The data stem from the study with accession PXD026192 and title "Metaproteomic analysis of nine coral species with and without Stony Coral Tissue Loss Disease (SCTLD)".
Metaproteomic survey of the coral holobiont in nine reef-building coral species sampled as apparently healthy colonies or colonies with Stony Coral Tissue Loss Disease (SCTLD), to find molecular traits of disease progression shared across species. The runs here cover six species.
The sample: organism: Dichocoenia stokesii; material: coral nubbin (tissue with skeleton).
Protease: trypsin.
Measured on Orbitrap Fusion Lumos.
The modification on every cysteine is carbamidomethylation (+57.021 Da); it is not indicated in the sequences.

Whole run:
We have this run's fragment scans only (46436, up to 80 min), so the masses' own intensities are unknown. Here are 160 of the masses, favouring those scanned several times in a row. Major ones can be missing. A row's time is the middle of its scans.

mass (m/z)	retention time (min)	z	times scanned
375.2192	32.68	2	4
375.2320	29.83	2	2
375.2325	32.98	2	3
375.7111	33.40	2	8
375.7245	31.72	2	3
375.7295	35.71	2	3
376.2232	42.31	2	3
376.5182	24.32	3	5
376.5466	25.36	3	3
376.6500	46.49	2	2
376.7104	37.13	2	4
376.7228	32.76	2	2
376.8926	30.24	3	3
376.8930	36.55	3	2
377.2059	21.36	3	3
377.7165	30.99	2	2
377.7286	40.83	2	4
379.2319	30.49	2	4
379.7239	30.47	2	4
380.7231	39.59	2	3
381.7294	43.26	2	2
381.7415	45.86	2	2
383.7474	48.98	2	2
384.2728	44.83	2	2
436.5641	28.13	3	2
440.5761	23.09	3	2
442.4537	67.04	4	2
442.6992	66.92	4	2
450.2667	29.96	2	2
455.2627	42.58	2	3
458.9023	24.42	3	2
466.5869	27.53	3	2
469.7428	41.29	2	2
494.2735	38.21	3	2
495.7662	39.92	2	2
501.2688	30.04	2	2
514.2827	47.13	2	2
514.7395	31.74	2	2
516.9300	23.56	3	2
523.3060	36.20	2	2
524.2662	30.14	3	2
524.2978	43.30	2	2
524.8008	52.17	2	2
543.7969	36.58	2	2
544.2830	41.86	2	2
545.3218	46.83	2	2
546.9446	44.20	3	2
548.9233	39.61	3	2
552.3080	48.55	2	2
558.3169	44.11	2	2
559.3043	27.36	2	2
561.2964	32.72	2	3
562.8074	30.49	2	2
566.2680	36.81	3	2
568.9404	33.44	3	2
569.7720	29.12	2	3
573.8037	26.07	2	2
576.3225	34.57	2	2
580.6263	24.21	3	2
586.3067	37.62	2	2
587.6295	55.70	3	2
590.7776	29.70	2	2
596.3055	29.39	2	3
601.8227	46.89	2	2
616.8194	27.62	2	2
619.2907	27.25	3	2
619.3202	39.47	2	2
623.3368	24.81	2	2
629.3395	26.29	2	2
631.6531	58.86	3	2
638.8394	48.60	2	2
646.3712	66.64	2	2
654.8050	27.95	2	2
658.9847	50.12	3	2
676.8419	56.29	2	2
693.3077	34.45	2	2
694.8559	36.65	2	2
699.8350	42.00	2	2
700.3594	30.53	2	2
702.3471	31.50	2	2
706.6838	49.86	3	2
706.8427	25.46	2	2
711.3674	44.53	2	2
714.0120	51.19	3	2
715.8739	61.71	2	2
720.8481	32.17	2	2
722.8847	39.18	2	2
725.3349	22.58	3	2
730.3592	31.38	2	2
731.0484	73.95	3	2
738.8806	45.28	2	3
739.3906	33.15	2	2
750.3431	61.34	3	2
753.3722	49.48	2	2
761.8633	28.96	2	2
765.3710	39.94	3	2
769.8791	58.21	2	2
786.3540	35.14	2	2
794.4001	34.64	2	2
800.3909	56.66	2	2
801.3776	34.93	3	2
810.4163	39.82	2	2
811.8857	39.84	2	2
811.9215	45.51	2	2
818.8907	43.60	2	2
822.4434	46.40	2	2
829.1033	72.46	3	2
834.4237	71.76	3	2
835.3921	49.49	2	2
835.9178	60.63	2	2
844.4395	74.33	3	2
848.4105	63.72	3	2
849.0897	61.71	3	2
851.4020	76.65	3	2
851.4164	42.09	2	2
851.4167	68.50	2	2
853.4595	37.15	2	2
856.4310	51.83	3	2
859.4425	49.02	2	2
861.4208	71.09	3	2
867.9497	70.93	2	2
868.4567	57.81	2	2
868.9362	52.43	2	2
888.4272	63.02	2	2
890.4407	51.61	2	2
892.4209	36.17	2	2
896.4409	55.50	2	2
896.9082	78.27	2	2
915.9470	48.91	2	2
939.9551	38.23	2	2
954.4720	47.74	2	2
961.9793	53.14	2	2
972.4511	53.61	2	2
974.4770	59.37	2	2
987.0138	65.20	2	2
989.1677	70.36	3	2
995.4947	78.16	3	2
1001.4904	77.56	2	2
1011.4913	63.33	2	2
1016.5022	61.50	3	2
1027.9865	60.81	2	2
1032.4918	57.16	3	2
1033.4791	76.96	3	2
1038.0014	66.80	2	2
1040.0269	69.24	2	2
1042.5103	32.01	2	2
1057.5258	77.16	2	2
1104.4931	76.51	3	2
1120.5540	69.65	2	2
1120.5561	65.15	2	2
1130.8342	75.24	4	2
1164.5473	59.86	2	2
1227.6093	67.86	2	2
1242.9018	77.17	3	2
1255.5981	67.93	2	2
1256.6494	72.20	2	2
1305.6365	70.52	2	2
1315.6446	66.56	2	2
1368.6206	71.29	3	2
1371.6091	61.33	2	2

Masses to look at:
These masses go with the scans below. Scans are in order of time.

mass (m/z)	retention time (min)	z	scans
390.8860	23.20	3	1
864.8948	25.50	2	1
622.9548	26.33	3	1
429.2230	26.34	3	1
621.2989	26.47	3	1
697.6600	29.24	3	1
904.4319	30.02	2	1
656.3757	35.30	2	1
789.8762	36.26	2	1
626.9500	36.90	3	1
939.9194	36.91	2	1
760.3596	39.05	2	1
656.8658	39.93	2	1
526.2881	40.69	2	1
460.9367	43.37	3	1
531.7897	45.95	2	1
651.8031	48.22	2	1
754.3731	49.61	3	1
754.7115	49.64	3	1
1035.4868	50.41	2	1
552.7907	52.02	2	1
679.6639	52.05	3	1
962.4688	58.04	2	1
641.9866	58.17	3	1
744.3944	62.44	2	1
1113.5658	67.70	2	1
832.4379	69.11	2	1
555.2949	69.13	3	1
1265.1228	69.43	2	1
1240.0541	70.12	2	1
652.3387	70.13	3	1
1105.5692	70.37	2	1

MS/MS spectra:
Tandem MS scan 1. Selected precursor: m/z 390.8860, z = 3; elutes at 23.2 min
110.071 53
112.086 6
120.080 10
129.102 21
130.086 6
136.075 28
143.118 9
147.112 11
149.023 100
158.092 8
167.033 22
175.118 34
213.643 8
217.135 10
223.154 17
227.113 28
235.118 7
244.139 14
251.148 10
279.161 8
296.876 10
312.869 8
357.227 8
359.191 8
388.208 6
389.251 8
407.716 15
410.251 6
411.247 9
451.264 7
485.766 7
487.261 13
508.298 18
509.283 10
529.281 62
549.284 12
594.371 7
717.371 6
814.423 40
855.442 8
Explained peaks: {"y(1) +R": 175.118, "y(3) +TL": 389.251, "y(4) +C": 549.284, "y(6) +PA": 717.371, "y(6)(2+)": 359.191, "y(7) +P": 814.423, "y(7)(2+)": 407.716, "b(3) +RLS": 357.227, "y(1)-17": 158.092, "imm(R-17)": 112.086}
Top candidate: RLSPPACTLR
Est. probability: 98%

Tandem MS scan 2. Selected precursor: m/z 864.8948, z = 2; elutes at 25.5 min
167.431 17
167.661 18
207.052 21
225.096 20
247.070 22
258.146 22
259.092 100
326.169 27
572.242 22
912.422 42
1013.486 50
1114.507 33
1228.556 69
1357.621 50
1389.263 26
Explained peaks: {"y(7)": 912.422, "y(8) +T": 1013.486, "y(9) +T": 1114.507, "y(10) +N": 1228.556, "y(11) +E": 1357.621, "b(2) +EE": 259.092, "y(2)-18": 258.146}
Top candidate: EELENTTSEYEKEK
Est. probability: 90%

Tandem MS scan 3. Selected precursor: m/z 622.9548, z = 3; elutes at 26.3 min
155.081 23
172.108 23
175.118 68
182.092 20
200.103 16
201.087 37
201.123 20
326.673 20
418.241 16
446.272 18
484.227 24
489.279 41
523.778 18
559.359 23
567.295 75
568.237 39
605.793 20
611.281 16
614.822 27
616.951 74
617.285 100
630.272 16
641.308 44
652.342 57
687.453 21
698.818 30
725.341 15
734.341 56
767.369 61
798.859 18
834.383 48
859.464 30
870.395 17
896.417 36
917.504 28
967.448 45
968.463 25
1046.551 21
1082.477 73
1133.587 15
Explained peaks: no ion series assigned
Top candidate: unassigned

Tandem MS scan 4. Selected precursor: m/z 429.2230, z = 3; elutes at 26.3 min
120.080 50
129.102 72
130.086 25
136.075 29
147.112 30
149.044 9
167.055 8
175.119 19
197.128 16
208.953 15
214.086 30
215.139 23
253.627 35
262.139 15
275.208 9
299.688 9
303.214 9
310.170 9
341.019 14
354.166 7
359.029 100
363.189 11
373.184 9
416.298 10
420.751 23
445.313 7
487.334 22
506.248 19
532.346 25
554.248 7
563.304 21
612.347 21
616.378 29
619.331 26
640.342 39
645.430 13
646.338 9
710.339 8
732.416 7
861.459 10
Explained peaks: {"y(1) +K": 147.112, "y(2) +D": 262.139, "y(4) +EY": 554.248, "b(4)": 506.248, "b(4)(2+)": 253.627, "b(5) +L": 619.331, "b(5)(2+)": 310.170, "b(6) +I": 732.416, "b(7) +E": 861.459, "y(1)-18": 129.102, "y(1)-17": 130.086, "imm(Y)": 136.075}
Top candidate: HRPDLIEYDK
Est. probability: 99%

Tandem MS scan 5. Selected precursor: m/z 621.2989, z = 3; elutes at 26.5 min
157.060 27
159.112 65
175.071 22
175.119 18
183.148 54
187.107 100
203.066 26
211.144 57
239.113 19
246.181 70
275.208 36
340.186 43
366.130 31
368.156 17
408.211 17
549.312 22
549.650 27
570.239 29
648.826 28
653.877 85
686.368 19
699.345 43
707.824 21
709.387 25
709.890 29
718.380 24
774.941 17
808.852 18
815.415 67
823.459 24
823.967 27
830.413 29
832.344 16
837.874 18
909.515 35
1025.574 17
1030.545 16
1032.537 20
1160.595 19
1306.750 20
Explained peaks: {"y(7)": 815.415, "y(7)(2+)": 408.211, "y(9) +SK": 1030.545, "y(11)(2+) +HE": 648.826, "y(12)(2+) +T": 699.345, "y(14)(2+) +YV": 830.413, "b(2) +SD": 203.066, "b(3) +Y": 366.130, "b(7)": 832.344, "a(2)": 175.071, "internal THE": 368.156}
Top candidate: SDYVTHESKPLDDDIK
Est. probability: 90%

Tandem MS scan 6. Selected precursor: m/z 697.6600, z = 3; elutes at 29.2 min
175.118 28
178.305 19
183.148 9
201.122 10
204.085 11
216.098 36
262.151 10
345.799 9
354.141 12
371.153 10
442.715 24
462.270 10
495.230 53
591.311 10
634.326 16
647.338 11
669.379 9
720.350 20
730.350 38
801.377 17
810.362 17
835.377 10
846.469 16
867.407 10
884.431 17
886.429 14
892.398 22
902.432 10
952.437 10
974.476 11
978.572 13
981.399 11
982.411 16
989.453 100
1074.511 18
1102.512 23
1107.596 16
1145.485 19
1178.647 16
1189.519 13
Explained peaks: {"y(1) +R": 175.118, "y(4) +SVT": 462.270, "y(5) +E": 591.311, "y(6) +E": 720.350, "y(7) +D": 835.377, "y(8) +G": 892.398, "y(9) +P": 989.453, "y(9)(2+)": 495.230, "y(11) +AE": 1189.519, "b(6)": 730.350, "b(7) +A": 801.377, "b(8) +T": 902.432, "b(10) +AE": 1102.512, "b(8)-18": 884.431, "b(8)-18(2+)": 442.715, "a(10)": 1074.511, "internal VT": 201.122}
Top candidate: YRTPPDATAEPGDEESVTR
Est. probability: 99%

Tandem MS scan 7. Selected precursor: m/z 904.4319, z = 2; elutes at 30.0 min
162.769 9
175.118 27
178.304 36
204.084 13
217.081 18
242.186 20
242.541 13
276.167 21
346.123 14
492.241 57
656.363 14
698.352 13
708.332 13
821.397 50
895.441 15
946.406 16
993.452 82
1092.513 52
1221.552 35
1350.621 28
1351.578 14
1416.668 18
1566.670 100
Explained peaks: {"y(1) +R": 175.118, "y(2) +T": 276.167, "y(4) +SE": 492.241, "y(7) +TID": 821.397, "y(9) +GD": 993.452, "y(10) +V": 1092.513, "y(11) +E": 1221.552, "y(14) +SEE": 1566.670, "b(2) +IK": 242.186, "internal SE": 217.081, "internal SEE": 346.123}
Top candidate: IKSEEEVGDTIDSETR
Est. probability: 99%

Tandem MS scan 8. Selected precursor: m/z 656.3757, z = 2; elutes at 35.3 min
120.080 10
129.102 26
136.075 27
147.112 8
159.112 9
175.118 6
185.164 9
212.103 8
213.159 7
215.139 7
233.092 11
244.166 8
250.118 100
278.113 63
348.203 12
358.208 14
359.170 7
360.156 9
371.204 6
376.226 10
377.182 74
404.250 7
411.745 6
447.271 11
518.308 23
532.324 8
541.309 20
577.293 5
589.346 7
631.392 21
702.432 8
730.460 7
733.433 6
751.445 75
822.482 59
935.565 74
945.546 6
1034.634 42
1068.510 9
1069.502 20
Explained peaks: {"y(1) +K": 147.112, "y(4) +VAS": 404.250, "y(5) +H": 541.309, "y(7) +PL": 751.445, "y(7)(2+)": 376.226, "y(8) +A": 822.482, "y(8)(2+)": 411.745, "y(9) +I": 935.565, "y(10) +V": 1034.634, "b(2) +NY": 278.113, "b(3) +V": 377.182, "y(1)-18": 129.102, "y(7)-18": 733.433, "b(3)-18": 359.170, "b(3)-17": 360.156, "a(2)": 250.118, "internal VI-28": 185.164, "internal VI": 213.159, "internal PLH": 348.203, "internal PLHV": 447.271, "internal PLHVA": 518.308, "imm(Y)": 136.075}
Top candidate: NYVIAPLHVASK
Est. probability: 99%

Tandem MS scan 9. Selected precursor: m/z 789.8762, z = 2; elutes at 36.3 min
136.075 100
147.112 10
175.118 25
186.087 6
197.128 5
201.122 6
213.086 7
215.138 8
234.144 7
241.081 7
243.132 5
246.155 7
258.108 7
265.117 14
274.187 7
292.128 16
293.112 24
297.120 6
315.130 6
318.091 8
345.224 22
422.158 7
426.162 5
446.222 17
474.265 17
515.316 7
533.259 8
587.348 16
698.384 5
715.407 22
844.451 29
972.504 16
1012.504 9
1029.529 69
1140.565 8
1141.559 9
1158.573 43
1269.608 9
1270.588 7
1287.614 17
Explained peaks: {"y(1) +R": 175.118, "y(2) +V": 274.187, "y(3) +A": 345.224, "y(4) +E": 474.265, "y(5) +L": 587.348, "y(6) +Q": 715.407, "y(7) +E": 844.451, "y(8) +Q": 972.504, "y(9) +G": 1029.529, "y(10) +E": 1158.573, "y(11) +E": 1287.614, "b(3) +GAY": 292.128, "y(6)-17": 698.384, "y(9)-17": 1012.504, "y(10)-18": 1140.565, "y(11)-18": 1269.608, "y(11)-17": 1270.588, "internal GQ": 186.087, "internal LE-28": 215.138, "internal LE": 243.132, "internal QE": 258.108, "internal YE-28": 265.117, "internal YE": 293.112, "internal EGQ-18": 297.120, "internal EGQ": 315.130, "imm(Y)": 136.075, "y(10)-18 iso1": 1141.559}
Top candidate: GAYEEGQEQLEAVR
Est. probability: 99%

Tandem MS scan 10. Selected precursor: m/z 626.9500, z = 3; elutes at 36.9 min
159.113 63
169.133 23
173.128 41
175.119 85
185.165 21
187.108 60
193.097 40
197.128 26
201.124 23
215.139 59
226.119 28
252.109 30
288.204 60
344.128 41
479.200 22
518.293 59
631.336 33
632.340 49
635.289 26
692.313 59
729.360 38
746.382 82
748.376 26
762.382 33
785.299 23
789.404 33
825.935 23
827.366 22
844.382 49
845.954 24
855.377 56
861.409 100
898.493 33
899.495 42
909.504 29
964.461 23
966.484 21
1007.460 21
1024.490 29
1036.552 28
Explained peaks: {"y(1) +R": 175.119, "y(2) +L": 288.204, "y(4) +TE": 518.293, "y(5) +N": 632.340, "y(6) +N": 746.382, "y(7) +D": 861.409, "y(8) +Y": 1024.490, "b(6)": 692.313, "b(7) +Y": 855.377, "y(6)-17": 729.360, "y(7)-17": 844.382, "y(8)-17": 1007.460, "a(2)": 193.097, "internal PMD": 344.128}
Top candidate: GYKPMDYYDNNTELR
Est. probability: 99%

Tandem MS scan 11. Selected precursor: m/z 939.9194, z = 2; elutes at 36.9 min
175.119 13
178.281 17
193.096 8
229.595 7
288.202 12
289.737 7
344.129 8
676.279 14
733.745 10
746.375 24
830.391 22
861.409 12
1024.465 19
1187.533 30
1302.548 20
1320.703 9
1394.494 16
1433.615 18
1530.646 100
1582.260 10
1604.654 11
The same neutral mass as scan 10, at another charge and at about the same time. Recurring here: scan 10's y(1), y(2), y(6) and y(7).
Explained peaks: {"y(1) +R": 175.119, "y(2) +L": 288.202, "y(6)": 746.375, "y(7) +D": 861.409, "y(8) +Y": 1024.465, "y(9) +Y": 1187.533, "y(10) +D": 1302.548, "y(11) +M": 1433.615, "y(12) +P": 1530.646, "a(2)": 193.096, "internal PMD": 344.129}
Top candidate: GYKPMDYYDNNTELR
Est. probability: 99%

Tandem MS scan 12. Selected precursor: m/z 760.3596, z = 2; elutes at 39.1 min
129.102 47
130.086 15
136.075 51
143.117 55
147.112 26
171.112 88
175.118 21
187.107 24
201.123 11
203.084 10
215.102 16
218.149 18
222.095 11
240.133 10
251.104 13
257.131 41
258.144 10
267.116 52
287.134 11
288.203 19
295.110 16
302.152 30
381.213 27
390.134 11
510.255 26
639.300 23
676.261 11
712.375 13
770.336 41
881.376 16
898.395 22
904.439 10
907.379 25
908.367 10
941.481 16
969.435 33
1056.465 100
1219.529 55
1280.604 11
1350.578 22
Explained peaks: no ion series assigned
Top candidate: not identified

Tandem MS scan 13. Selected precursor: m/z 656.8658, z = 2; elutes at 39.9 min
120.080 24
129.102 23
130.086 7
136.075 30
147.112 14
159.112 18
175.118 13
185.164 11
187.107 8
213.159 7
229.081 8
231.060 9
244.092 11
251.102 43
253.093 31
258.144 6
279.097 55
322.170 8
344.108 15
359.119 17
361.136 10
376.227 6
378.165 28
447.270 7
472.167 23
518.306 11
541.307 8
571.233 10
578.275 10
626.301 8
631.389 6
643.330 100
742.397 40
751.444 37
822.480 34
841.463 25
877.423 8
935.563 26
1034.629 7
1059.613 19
Compared with scan 8, the neutral mass is about 0.98 Da heavier. Shared peaks include scan 8's y(1), y(5), y(7), y(7)(2+), y(8), y(9) and y(10). Shifted by that mass: scan 8's b(2) to 279.097, b(3) to 378.165.
Explained peaks: {"y(1) +K": 147.112, "y(5)": 541.307, "y(7) +PL": 751.444, "y(7)(2+)": 376.227, "y(8) +A": 822.480, "y(9) +I": 935.563, "y(10) +V": 1034.629, "b(2) +N[Deamidated]Y": 279.097, "b(3) +V": 378.165, "y(1)-18": 129.102, "y(1)-17": 130.086, "b(3)-17": 361.136, "a(2)": 251.102, "internal VAS": 258.144, "internal PLHV": 447.270, "internal PLHVA": 518.306, "imm(Y)": 136.075}
Top candidate: N[Deamidated]YVIAPLHVASK
Est. probability: 95%

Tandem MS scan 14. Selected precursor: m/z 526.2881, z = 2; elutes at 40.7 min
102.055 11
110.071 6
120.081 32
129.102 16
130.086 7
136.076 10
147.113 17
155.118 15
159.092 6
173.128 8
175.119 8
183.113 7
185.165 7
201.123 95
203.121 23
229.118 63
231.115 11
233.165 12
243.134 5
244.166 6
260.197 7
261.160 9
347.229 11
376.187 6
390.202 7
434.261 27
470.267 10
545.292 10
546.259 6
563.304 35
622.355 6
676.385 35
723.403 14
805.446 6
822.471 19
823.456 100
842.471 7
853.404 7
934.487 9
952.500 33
Explained peaks: {"y(1) +K": 147.113, "y(2) +L": 260.197, "y(3) +S": 347.229, "y(4) +S": 434.261, "y(5) +E": 563.304, "y(6) +L": 676.385, "y(7) +F": 823.456, "y(8) +E": 952.500, "b(2) +VE": 229.118, "b(3) +F": 376.187, "y(1)-18": 129.102, "y(1)-17": 130.086, "y(5)-18": 545.292, "y(7)-18": 805.446, "y(8)-18": 934.487, "a(2)": 201.123, "internal FL-28": 233.165, "internal LE": 243.134, "internal FL": 261.160, "internal EFL": 390.202, "imm(E)": 102.055, "imm(F)": 120.081}
Top candidate: VEFLESSLK
Est. probability: 99%

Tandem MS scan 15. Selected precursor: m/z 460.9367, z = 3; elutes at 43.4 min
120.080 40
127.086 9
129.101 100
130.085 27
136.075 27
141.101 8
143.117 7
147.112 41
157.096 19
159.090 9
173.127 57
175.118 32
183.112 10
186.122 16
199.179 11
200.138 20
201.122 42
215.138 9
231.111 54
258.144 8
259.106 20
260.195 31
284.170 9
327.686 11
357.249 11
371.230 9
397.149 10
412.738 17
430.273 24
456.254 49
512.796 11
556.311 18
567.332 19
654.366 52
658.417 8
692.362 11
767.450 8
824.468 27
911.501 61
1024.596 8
Explained peaks: {"y(1) +R": 175.118, "y(4) +GVV": 430.273, "y(5) +H": 567.332, "y(5)(2+)": 284.170, "y(6) +S": 654.366, "y(6)(2+)": 327.686, "y(7) +L": 767.450, "y(8) +G": 824.468, "y(8)(2+)": 412.738, "y(9) +S": 911.501, "y(9)(2+)": 456.254, "y(10)(2+) +L": 512.796, "y(11)(2+) +S": 556.311, "b(2) +GV": 157.096, "a(2)": 129.101, "internal LS-28": 173.127, "internal LS-18": 183.112, "internal LS": 201.122, "internal LSG": 258.144}
Top candidate: GVLSLSGLSHGVVR
Est. probability: 99%

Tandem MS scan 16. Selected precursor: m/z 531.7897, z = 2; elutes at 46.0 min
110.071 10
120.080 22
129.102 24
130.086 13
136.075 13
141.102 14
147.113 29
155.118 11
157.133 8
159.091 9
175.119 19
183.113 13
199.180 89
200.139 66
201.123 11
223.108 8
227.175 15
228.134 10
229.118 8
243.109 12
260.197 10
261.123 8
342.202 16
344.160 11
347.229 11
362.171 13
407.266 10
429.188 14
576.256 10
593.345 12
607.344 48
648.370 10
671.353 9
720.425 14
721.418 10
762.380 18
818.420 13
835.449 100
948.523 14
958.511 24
Explained peaks: {"y(1) +K": 147.113, "y(2) +I": 260.197, "y(3) +F": 407.266, "y(4) +W": 593.345, "y(6) +NQ": 835.449, "y(7) +I": 948.523, "b(2) +NI": 228.134, "y(1)-18": 129.102, "y(1)-17": 130.086, "y(6)-17": 818.420, "a(2)": 200.139, "internal NQW": 429.188, "internal NQWF": 576.256, "imm(F)": 120.080, "imm(W)": 159.091}
Top candidate: NINQWFIK
Est. probability: 99%

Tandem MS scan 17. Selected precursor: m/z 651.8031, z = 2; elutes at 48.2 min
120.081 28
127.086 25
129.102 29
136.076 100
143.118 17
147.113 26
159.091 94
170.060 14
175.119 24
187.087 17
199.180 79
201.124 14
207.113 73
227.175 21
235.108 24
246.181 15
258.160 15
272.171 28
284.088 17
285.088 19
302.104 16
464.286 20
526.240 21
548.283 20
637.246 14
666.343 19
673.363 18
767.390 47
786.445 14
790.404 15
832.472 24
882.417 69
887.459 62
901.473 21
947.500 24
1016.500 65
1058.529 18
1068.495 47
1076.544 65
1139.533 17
Explained peaks: {"y(1) +K": 147.113, "y(2) +V": 246.181, "y(4) +FA": 464.286, "y(6) +SD": 666.343, "y(7) +T": 767.390, "y(8) +D": 882.417, "y(9) +W": 1068.495, "y(10) +A": 1139.533, "b(2) +YA": 235.108, "y(1)-18": 129.102, "y(9)-17(2+)": 526.240, "a(2)": 207.113, "imm(F)": 120.081, "imm(Y)": 136.076, "imm(W)": 159.091}
Top candidate: YAWDTSDFAVK
Est. probability: 99%

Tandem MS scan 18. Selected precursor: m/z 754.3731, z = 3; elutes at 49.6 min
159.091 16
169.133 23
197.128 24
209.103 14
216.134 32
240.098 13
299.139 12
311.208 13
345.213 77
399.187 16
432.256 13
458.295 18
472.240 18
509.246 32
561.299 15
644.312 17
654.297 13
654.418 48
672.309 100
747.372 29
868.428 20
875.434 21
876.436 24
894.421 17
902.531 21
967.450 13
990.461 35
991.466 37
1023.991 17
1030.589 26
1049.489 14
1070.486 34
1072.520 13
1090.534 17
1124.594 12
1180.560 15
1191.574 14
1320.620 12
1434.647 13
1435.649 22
Explained peaks: {"y(3) +REK": 432.256, "y(4) +E": 561.299, "y(5) +W": 747.372, "y(6) +Q": 875.434, "y(7) +D": 990.461, "y(11)": 1434.647, "b(2) +SK": 216.134, "b(3)-18": 311.208, "b(17)-17(2+)": 1049.489, "imm(W)": 159.091, "y(6) iso1": 876.436, "y(7) iso1": 991.466, "y(11) iso1": 1435.649}
Top candidate: SKLEQQIDETVDQWEREK
Est. probability: 90%

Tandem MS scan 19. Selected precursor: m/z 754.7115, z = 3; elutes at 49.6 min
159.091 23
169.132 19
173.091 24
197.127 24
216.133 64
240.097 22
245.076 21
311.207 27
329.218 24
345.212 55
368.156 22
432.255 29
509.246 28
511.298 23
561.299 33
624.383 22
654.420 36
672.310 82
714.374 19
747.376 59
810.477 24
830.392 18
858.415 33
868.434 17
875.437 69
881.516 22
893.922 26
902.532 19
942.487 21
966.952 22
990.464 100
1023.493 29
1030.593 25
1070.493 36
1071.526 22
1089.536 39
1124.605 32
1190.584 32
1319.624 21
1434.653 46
Explained peaks: {"y(3) +REK": 432.255, "y(4) +E": 561.299, "y(5) +W": 747.376, "y(6) +Q": 875.437, "y(7) +D": 990.464, "y(8) +V": 1089.536, "y(9) +T": 1190.584, "y(10) +E": 1319.624, "y(11) +D": 1434.653, "y(15)(2+)": 966.952, "y(16)(2+) +L": 1023.493, "b(2) +SK": 216.133, "b(3) +L": 329.218, "b(6) +EQQ": 714.374, "b(8) +ID": 942.487, "b(9) +E": 1071.526, "y(6)-17": 858.415, "y(14)-17(2+)": 893.922, "b(3)-18": 311.207, "internal DE": 245.076, "imm(W)": 159.091}
Top candidate: SKLEQQIDETVDQWEREK via the M+1 peak
Est. probability: 99%

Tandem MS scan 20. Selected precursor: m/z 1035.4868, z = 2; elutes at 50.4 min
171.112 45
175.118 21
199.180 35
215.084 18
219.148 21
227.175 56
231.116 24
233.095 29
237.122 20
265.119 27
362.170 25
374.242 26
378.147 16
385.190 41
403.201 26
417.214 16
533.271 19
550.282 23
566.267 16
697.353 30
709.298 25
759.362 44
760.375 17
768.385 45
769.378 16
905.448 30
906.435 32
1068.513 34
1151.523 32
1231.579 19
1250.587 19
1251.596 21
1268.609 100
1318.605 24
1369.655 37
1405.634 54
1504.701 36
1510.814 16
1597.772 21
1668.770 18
Explained peaks: {"y(5)": 550.282, "y(6) +F": 697.353, "y(7) +A": 768.385, "y(8) +H": 905.448, "y(9) +Y": 1068.513, "y(10) +Y": 1231.579, "y(11) +S": 1318.605, "y(12) +S": 1405.634, "y(13) +V": 1504.701, "b(2) +AV": 171.112, "b(4) +MT": 403.201, "b(5) +Y": 566.267, "b(4)-18": 385.190}
Top candidate: AVMTYVSSYYHAFTSSQK
Est. probability: 99%

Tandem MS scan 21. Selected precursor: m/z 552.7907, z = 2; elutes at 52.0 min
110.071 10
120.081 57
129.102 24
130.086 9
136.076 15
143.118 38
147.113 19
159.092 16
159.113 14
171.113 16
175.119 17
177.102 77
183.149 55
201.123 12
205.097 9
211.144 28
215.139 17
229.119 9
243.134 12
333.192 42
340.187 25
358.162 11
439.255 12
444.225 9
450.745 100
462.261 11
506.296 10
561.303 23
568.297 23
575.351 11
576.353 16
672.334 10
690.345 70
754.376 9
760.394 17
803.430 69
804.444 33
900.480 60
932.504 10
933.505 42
Explained peaks: {"y(1) +K": 147.113, "y(2) +W": 333.192, "y(4) +VE": 561.303, "y(5) +E": 690.345, "y(6) +L": 803.430, "y(7) +P": 900.480, "y(7)(2+)": 450.745, "b(2) +GF": 205.097, "y(1)-18": 129.102, "y(1)-17": 130.086, "y(3)-18": 444.225, "y(5)-18": 672.334, "b(7)-18": 754.376, "a(2)": 177.102, "internal PL-28": 183.149, "internal EV-28": 201.123, "internal PL": 211.144, "internal LE-28": 215.139, "internal EV": 229.119, "internal LE": 243.134, "internal PLE": 340.187, "internal EVE": 358.162, "internal PLEV": 439.255, "internal PLEVE": 568.297, "imm(F)": 120.081, "imm(W)": 159.092}
Top candidate: GFPLEVEWK
Est. probability: 98%

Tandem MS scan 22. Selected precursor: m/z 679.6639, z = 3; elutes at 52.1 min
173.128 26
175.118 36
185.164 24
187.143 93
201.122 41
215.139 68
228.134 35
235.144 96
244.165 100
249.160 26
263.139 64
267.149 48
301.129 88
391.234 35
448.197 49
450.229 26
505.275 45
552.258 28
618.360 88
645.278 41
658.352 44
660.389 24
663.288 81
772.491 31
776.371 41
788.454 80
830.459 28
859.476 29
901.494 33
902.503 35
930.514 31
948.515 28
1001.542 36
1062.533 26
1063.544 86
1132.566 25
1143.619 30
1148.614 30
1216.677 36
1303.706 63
Explained peaks: {"y(2) +PK": 244.165, "y(3) +F": 391.234, "y(4) +N": 505.275, "y(5) +L": 618.360, "y(8) +NGL": 902.503, "y(10) +DD": 1132.566, "b(2) +YH": 301.129, "b(3) +F": 448.197, "b(5) +SQ": 663.288, "b(6) +I": 776.371, "b(5)-18": 645.278}
Top candidate: YHFSQIEDDNGLLNFPK
Est. probability: 99%

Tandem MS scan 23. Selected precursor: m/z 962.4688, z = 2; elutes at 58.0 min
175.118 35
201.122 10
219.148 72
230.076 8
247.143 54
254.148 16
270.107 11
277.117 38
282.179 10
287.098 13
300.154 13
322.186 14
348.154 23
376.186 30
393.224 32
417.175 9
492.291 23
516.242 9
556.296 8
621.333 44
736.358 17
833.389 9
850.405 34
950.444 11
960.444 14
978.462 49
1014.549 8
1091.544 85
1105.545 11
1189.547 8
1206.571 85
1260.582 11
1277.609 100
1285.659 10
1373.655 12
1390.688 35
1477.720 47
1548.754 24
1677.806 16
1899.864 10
Explained peaks: {"y(1) +R": 175.118, "y(2) +F": 322.186, "y(3) +A": 393.224, "y(4) +V": 492.291, "y(5) +E": 621.333, "y(6) +D": 736.358, "y(7) +N": 850.405, "y(8) +Q": 978.462, "y(9) +L": 1091.544, "y(10) +D": 1206.571, "y(11) +A": 1277.609, "y(12) +L": 1390.688, "y(13) +S": 1477.720, "y(14) +A": 1548.754, "y(15) +E": 1677.806, "b(2) +VF": 247.143, "b(3) +E": 376.186, "y(8)-18": 960.444, "y(10)-17": 1189.547, "y(11)-17": 1260.582, "y(12)-17": 1373.655, "b(5)-18": 516.242, "a(2)": 219.148, "internal SL": 201.122, "internal ND": 230.076, "internal FE": 277.117, "internal LAD": 300.154, "internal FEA": 348.154}
Top candidate: VFEASLADLQNDEVAFR
Est. probability: 90%

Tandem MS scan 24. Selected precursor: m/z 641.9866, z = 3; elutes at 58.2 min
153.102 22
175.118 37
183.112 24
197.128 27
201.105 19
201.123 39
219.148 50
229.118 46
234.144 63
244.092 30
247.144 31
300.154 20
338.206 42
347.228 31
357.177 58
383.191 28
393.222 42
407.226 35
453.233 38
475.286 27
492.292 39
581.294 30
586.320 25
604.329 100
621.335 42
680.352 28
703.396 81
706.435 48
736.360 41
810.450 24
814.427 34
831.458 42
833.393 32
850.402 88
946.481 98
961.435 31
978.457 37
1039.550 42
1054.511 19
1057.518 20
Same neutral mass as scan 23, at another charge and at about the same time. Shared peaks include scan 23's b(2), y(1), y(3), y(4), y(5), y(6), y(7) and y(8).
Explained peaks: {"y(1) +R": 175.118, "y(3) +AF": 393.222, "y(4) +V": 492.292, "y(5) +E": 621.335, "y(6) +D": 736.360, "y(7) +N": 850.402, "y(8) +Q": 978.457, "b(2) +VF": 247.144, "b(8)": 833.393, "b(9) +L": 946.481, "y(8)-17": 961.435, "b(10)-17": 1057.518, "a(2)": 219.148, "internal LAD": 300.154, "internal DLQ": 357.177}
Top candidate: VFEASLADLQNDEVAFR
Est. probability: 99%

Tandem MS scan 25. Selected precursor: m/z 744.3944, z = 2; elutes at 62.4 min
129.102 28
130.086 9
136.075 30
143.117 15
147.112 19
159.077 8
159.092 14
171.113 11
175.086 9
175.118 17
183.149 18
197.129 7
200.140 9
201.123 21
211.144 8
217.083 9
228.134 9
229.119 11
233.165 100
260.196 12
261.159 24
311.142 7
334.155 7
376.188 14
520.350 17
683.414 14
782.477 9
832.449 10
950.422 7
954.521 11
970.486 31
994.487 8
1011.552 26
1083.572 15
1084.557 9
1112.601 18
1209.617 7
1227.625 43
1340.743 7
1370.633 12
Explained peaks: {"y(1) +K": 147.112, "y(2) +L": 260.196, "y(4) +FL": 520.350, "y(5) +Y": 683.414, "y(6) +V": 782.477, "y(8) +GD": 954.521, "y(9) +G": 1011.552, "y(10) +T": 1112.601, "y(11) +D": 1227.625, "b(2) +FL": 261.159, "b(3) +D": 376.188, "y(1)-18": 129.102, "y(1)-17": 130.086, "y(11)-18": 1209.617, "b(9)-18": 950.422, "a(2)": 233.165, "internal TG": 159.077, "internal LD-28": 201.123, "internal DT": 217.083, "internal LD": 229.119, "imm(Y)": 136.075}
Top candidate: FLDTGGDVYFLLK
Est. probability: 99%

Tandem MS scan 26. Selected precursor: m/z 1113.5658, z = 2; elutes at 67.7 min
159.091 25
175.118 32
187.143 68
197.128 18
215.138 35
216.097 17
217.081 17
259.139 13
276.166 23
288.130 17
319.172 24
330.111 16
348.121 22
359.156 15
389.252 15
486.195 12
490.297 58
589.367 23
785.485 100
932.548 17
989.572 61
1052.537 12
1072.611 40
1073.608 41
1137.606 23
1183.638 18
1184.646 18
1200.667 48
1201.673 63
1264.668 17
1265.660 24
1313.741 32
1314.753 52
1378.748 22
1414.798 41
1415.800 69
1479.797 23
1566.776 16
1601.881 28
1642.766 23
Explained peaks: {"y(1) +R": 175.118, "y(2) +T": 276.166, "y(3) +I": 389.252, "y(4) +T": 490.297, "y(5) +V": 589.367, "y(7) +PV": 785.485, "y(8) +F": 932.548, "y(9) +G": 989.572, "y(11) +QM[Oxidation]": 1264.668, "b(2) +TI": 215.138, "y(2)-17": 259.139, "y(10)-64": 1072.611, "y(11)-64": 1200.667, "y(13)-64": 1414.798, "b(2)-18": 197.128, "a(2)": 187.143, "internal DT": 217.081, "internal MDT-18": 330.111, "internal MDT": 348.121, "imm(W)": 159.091, "y(10)-64 iso1": 1073.608, "y(11)-64 iso1": 1201.673, "y(13)-64 iso1": 1415.800}
Top candidate: TIMDTWTLQM[Oxidation]GFPVVTITR
Est. probability: 99%

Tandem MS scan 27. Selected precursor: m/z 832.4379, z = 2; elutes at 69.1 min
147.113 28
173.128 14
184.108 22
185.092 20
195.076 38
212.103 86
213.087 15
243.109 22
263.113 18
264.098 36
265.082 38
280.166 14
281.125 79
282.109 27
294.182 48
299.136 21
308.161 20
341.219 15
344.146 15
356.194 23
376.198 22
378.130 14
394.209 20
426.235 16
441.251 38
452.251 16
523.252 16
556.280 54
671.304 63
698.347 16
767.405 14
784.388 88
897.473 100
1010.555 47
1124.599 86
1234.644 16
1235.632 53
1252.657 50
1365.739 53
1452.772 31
Explained peaks: {"y(1) +K": 147.113, "y(2) +F": 294.182, "y(3) +F": 441.251, "y(4) +D": 556.280, "y(5) +D": 671.304, "y(6) +L": 784.388, "y(7) +L": 897.473, "y(8) +L": 1010.555, "y(9) +N": 1124.599, "y(10) +Q": 1252.657, "y(11) +L": 1365.739, "y(12) +S": 1452.772, "b(2) +NP": 212.103, "b(3) +S": 299.136, "b(7)": 767.405, "y(10)-18": 1234.644, "y(10)-17": 1235.632, "b(2)-17": 195.076, "b(3)-18": 281.125, "b(3)-17": 282.109, "b(4)-18": 394.209, "b(5)-17": 523.252, "a(2)": 184.108, "internal PS": 185.092, "internal QN": 243.109, "internal NLL": 341.219, "internal LDD": 344.146, "internal LQN": 356.194, "internal DDF": 378.130, "internal PSLQ": 426.235}
Top candidate: NPSLQNLLLDDFFK
Est. probability: 99%

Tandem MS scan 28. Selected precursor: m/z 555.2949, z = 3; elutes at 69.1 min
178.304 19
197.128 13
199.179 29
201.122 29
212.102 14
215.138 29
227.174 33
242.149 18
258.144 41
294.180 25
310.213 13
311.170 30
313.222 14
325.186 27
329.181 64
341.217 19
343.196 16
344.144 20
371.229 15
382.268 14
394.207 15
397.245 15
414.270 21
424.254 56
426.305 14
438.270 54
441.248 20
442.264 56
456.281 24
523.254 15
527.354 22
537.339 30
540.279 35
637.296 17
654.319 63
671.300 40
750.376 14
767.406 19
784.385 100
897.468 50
Same neutral mass as scan 27, in a different charge state and at about the same time. The peaks in common include that scan's b(2), b(7), y(2), y(3), y(5), y(6) and y(7).
Explained peaks: {"y(2) +FK": 294.180, "y(3) +F": 441.248, "y(5) +DD": 671.300, "y(6) +L": 784.385, "y(7) +L": 897.468, "b(2) +NP": 212.102, "b(5) +SLQ": 540.279, "b(6) +N": 654.319, "b(7) +L": 767.406, "b(4)-18": 394.207, "b(5)-17": 523.254, "b(6)-17": 637.296, "b(7)-17": 750.376, "internal SLQ-18": 311.170, "internal SLQ": 329.181, "internal NLL": 341.217, "internal LDD": 344.144}
Top candidate: NPSLQNLLLDDFFK
Est. probability: 99%

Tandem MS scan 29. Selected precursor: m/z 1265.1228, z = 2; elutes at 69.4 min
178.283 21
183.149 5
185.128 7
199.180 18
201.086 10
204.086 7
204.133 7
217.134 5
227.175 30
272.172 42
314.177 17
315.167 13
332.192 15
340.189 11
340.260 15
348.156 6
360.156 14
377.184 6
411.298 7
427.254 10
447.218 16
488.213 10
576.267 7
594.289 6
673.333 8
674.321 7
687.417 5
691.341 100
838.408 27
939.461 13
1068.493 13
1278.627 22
Explained peaks: {"y(2) +GK": 204.133, "y(3) +Q": 332.192, "y(4) +D": 447.218, "y(5) +F": 594.289, "y(6) +P": 691.341, "y(7) +F": 838.408, "y(8) +T": 939.461, "y(9) +E": 1068.493, "y(11) +PL": 1278.627, "b(2) +LI": 227.175, "b(3) +L": 340.260, "b(4) +A": 411.298, "b(6) +EF": 687.417, "y(3)-17": 315.167, "y(5)-18": 576.267, "y(6)-18": 673.333, "y(6)-17": 674.321, "a(2)": 199.180, "internal LA": 185.128, "internal AE": 201.086, "internal EPL": 340.189, "internal AEF": 348.156, "internal PFD": 360.156, "internal ILAE": 427.254, "internal PFDQ": 488.213}
Top candidate: LILAEFDFNGEPLETFPFDQGK via the M+2 peak
Est. probability: 55%
Other candidates: LILAEFDFN[Deamidated]GEPLETFPFDQGK via the M+1 peak 40%
Deamidation and a 13C precursor both add about 1 Da.

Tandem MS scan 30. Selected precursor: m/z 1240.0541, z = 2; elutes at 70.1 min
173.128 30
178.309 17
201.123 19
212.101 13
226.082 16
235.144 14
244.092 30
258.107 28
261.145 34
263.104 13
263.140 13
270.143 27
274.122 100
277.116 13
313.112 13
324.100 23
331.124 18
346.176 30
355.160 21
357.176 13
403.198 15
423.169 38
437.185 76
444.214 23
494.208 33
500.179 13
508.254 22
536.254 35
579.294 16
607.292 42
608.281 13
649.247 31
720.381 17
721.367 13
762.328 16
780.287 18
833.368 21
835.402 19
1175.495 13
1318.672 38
Explained peaks: {"y(2) +LE": 261.145, "b(2) +LC": 274.122, "b(3) +Y": 437.185, "b(4) +V": 536.254, "b(5) +A": 607.292, "b(6) +L": 720.381, "b(7) +D": 835.402, "a(5)": 579.294, "internal CYV": 423.169, "internal CYVA": 494.208}
Top candidate: LCYVALDFEQEMQTAASSSSLE
Est. probability: 90%

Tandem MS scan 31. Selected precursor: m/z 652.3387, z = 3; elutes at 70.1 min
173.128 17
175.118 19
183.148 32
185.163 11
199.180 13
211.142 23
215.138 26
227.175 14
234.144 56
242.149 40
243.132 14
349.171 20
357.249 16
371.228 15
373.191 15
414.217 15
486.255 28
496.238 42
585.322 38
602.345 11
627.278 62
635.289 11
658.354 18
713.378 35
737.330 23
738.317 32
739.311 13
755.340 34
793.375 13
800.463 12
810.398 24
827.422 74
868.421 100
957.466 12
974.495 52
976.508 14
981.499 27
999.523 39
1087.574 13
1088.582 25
Explained peaks: {"y(2) +SK": 234.144, "y(3) +D": 349.171, "y(4) +F": 496.238, "y(5) +M": 627.278, "y(6) +Q": 755.340, "y(7) +L": 868.421, "y(8) +I": 981.499, "b(3) +KLE": 371.228, "b(4) +D": 486.255, "b(5) +V": 585.322, "b(6) +Q": 713.378, "b(7) +N": 827.422, "b(7)(2+)": 414.217, "b(8) +F": 974.495, "b(9) +I": 1087.574, "y(6)-18": 737.330, "y(6)-17": 738.317, "b(7)-17": 810.398, "b(8)-17": 957.466, "internal IL-28": 199.180, "internal LE-28": 215.138, "internal IL": 227.175, "internal LQ": 242.149, "internal LE": 243.132, "internal LQM": 373.191}
Top candidate: KLEDVQNFILQMFDSK
Est. probability: 99%

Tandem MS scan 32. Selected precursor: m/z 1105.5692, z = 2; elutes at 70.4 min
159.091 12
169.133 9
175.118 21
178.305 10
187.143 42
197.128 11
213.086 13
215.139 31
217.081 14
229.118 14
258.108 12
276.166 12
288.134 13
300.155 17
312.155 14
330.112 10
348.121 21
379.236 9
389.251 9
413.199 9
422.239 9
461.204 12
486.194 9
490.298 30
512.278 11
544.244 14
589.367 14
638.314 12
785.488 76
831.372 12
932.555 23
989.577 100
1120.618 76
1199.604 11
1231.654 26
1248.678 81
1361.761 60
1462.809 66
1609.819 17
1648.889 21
Against scan 26, this peptide measures about 15.99 Da lighter. Recurring here: scan 26's y(1), y(2), y(3), y(4), y(5), y(7), y(8) and y(9). Moved by the same mass: that scan's y(11) to 1248.678.
Explained peaks: {"y(1) +R": 175.118, "y(2) +T": 276.166, "y(3) +I": 389.251, "y(4) +T": 490.298, "y(5) +V": 589.367, "y(7) +PV": 785.488, "y(8) +F": 932.555, "y(9) +G": 989.577, "y(10) +M": 1120.618, "y(11) +Q": 1248.678, "y(12) +L": 1361.761, "y(13) +T": 1462.809, "y(14) +W": 1648.889, "b(2) +TI": 215.139, "b(4) +MD": 461.204, "y(11)-17": 1231.654, "b(2)-18": 197.128, "b(5)-18": 544.244, "b(7)-18": 831.372, "a(2)": 187.143, "internal DT": 217.081, "internal TW": 288.134, "internal MDT-18": 330.112, "internal MDT": 348.121, "imm(W)": 159.091}
Top candidate: TIMDTWTLQMGFPVVTITR
Est. probability: 99%

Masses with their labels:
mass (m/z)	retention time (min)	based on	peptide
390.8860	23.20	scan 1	RLSPPACTLR
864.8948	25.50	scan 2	EELENTTSEYEKEK
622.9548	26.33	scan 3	unknown
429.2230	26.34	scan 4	HRPDLIEYDK
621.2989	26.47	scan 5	SDYVTHESKPLDDDIK
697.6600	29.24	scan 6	YRTPPDATAEPGDEESVTR
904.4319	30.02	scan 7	IKSEEEVGDTIDSETR
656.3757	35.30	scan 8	NYVIAPLHVASK
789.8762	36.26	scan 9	GAYEEGQEQLEAVR
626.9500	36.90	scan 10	GYKPMDYYDNNTELR
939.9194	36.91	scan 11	GYKPMDYYDNNTELR
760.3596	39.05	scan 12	unknown
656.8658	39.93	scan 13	N[Deamidated]YVIAPLHVASK
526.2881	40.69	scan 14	VEFLESSLK
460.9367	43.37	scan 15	GVLSLSGLSHGVVR
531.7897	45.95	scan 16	NINQWFIK
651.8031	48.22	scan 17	YAWDTSDFAVK
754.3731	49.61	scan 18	SKLEQQIDETVDQWEREK
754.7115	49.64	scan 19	SKLEQQIDETVDQWEREK via the M+1 peak
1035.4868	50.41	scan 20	AVMTYVSSYYHAFTSSQK
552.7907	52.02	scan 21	GFPLEVEWK
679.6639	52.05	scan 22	YHFSQIEDDNGLLNFPK
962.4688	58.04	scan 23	VFEASLADLQNDEVAFR
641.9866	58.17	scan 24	VFEASLADLQNDEVAFR
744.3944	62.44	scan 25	FLDTGGDVYFLLK
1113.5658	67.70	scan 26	TIMDTWTLQM[Oxidation]GFPVVTITR
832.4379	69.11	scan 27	NPSLQNLLLDDFFK
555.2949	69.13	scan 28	NPSLQNLLLDDFFK
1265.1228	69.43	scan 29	LILAEFDFNGEPLETFPFDQGK via the M+2 peak (uncertain)
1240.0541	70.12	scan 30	LCYVALDFEQEMQTAASSSSLE
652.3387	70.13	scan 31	KLEDVQNFILQMFDSK
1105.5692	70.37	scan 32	TIMDTWTLQMGFPVVTITR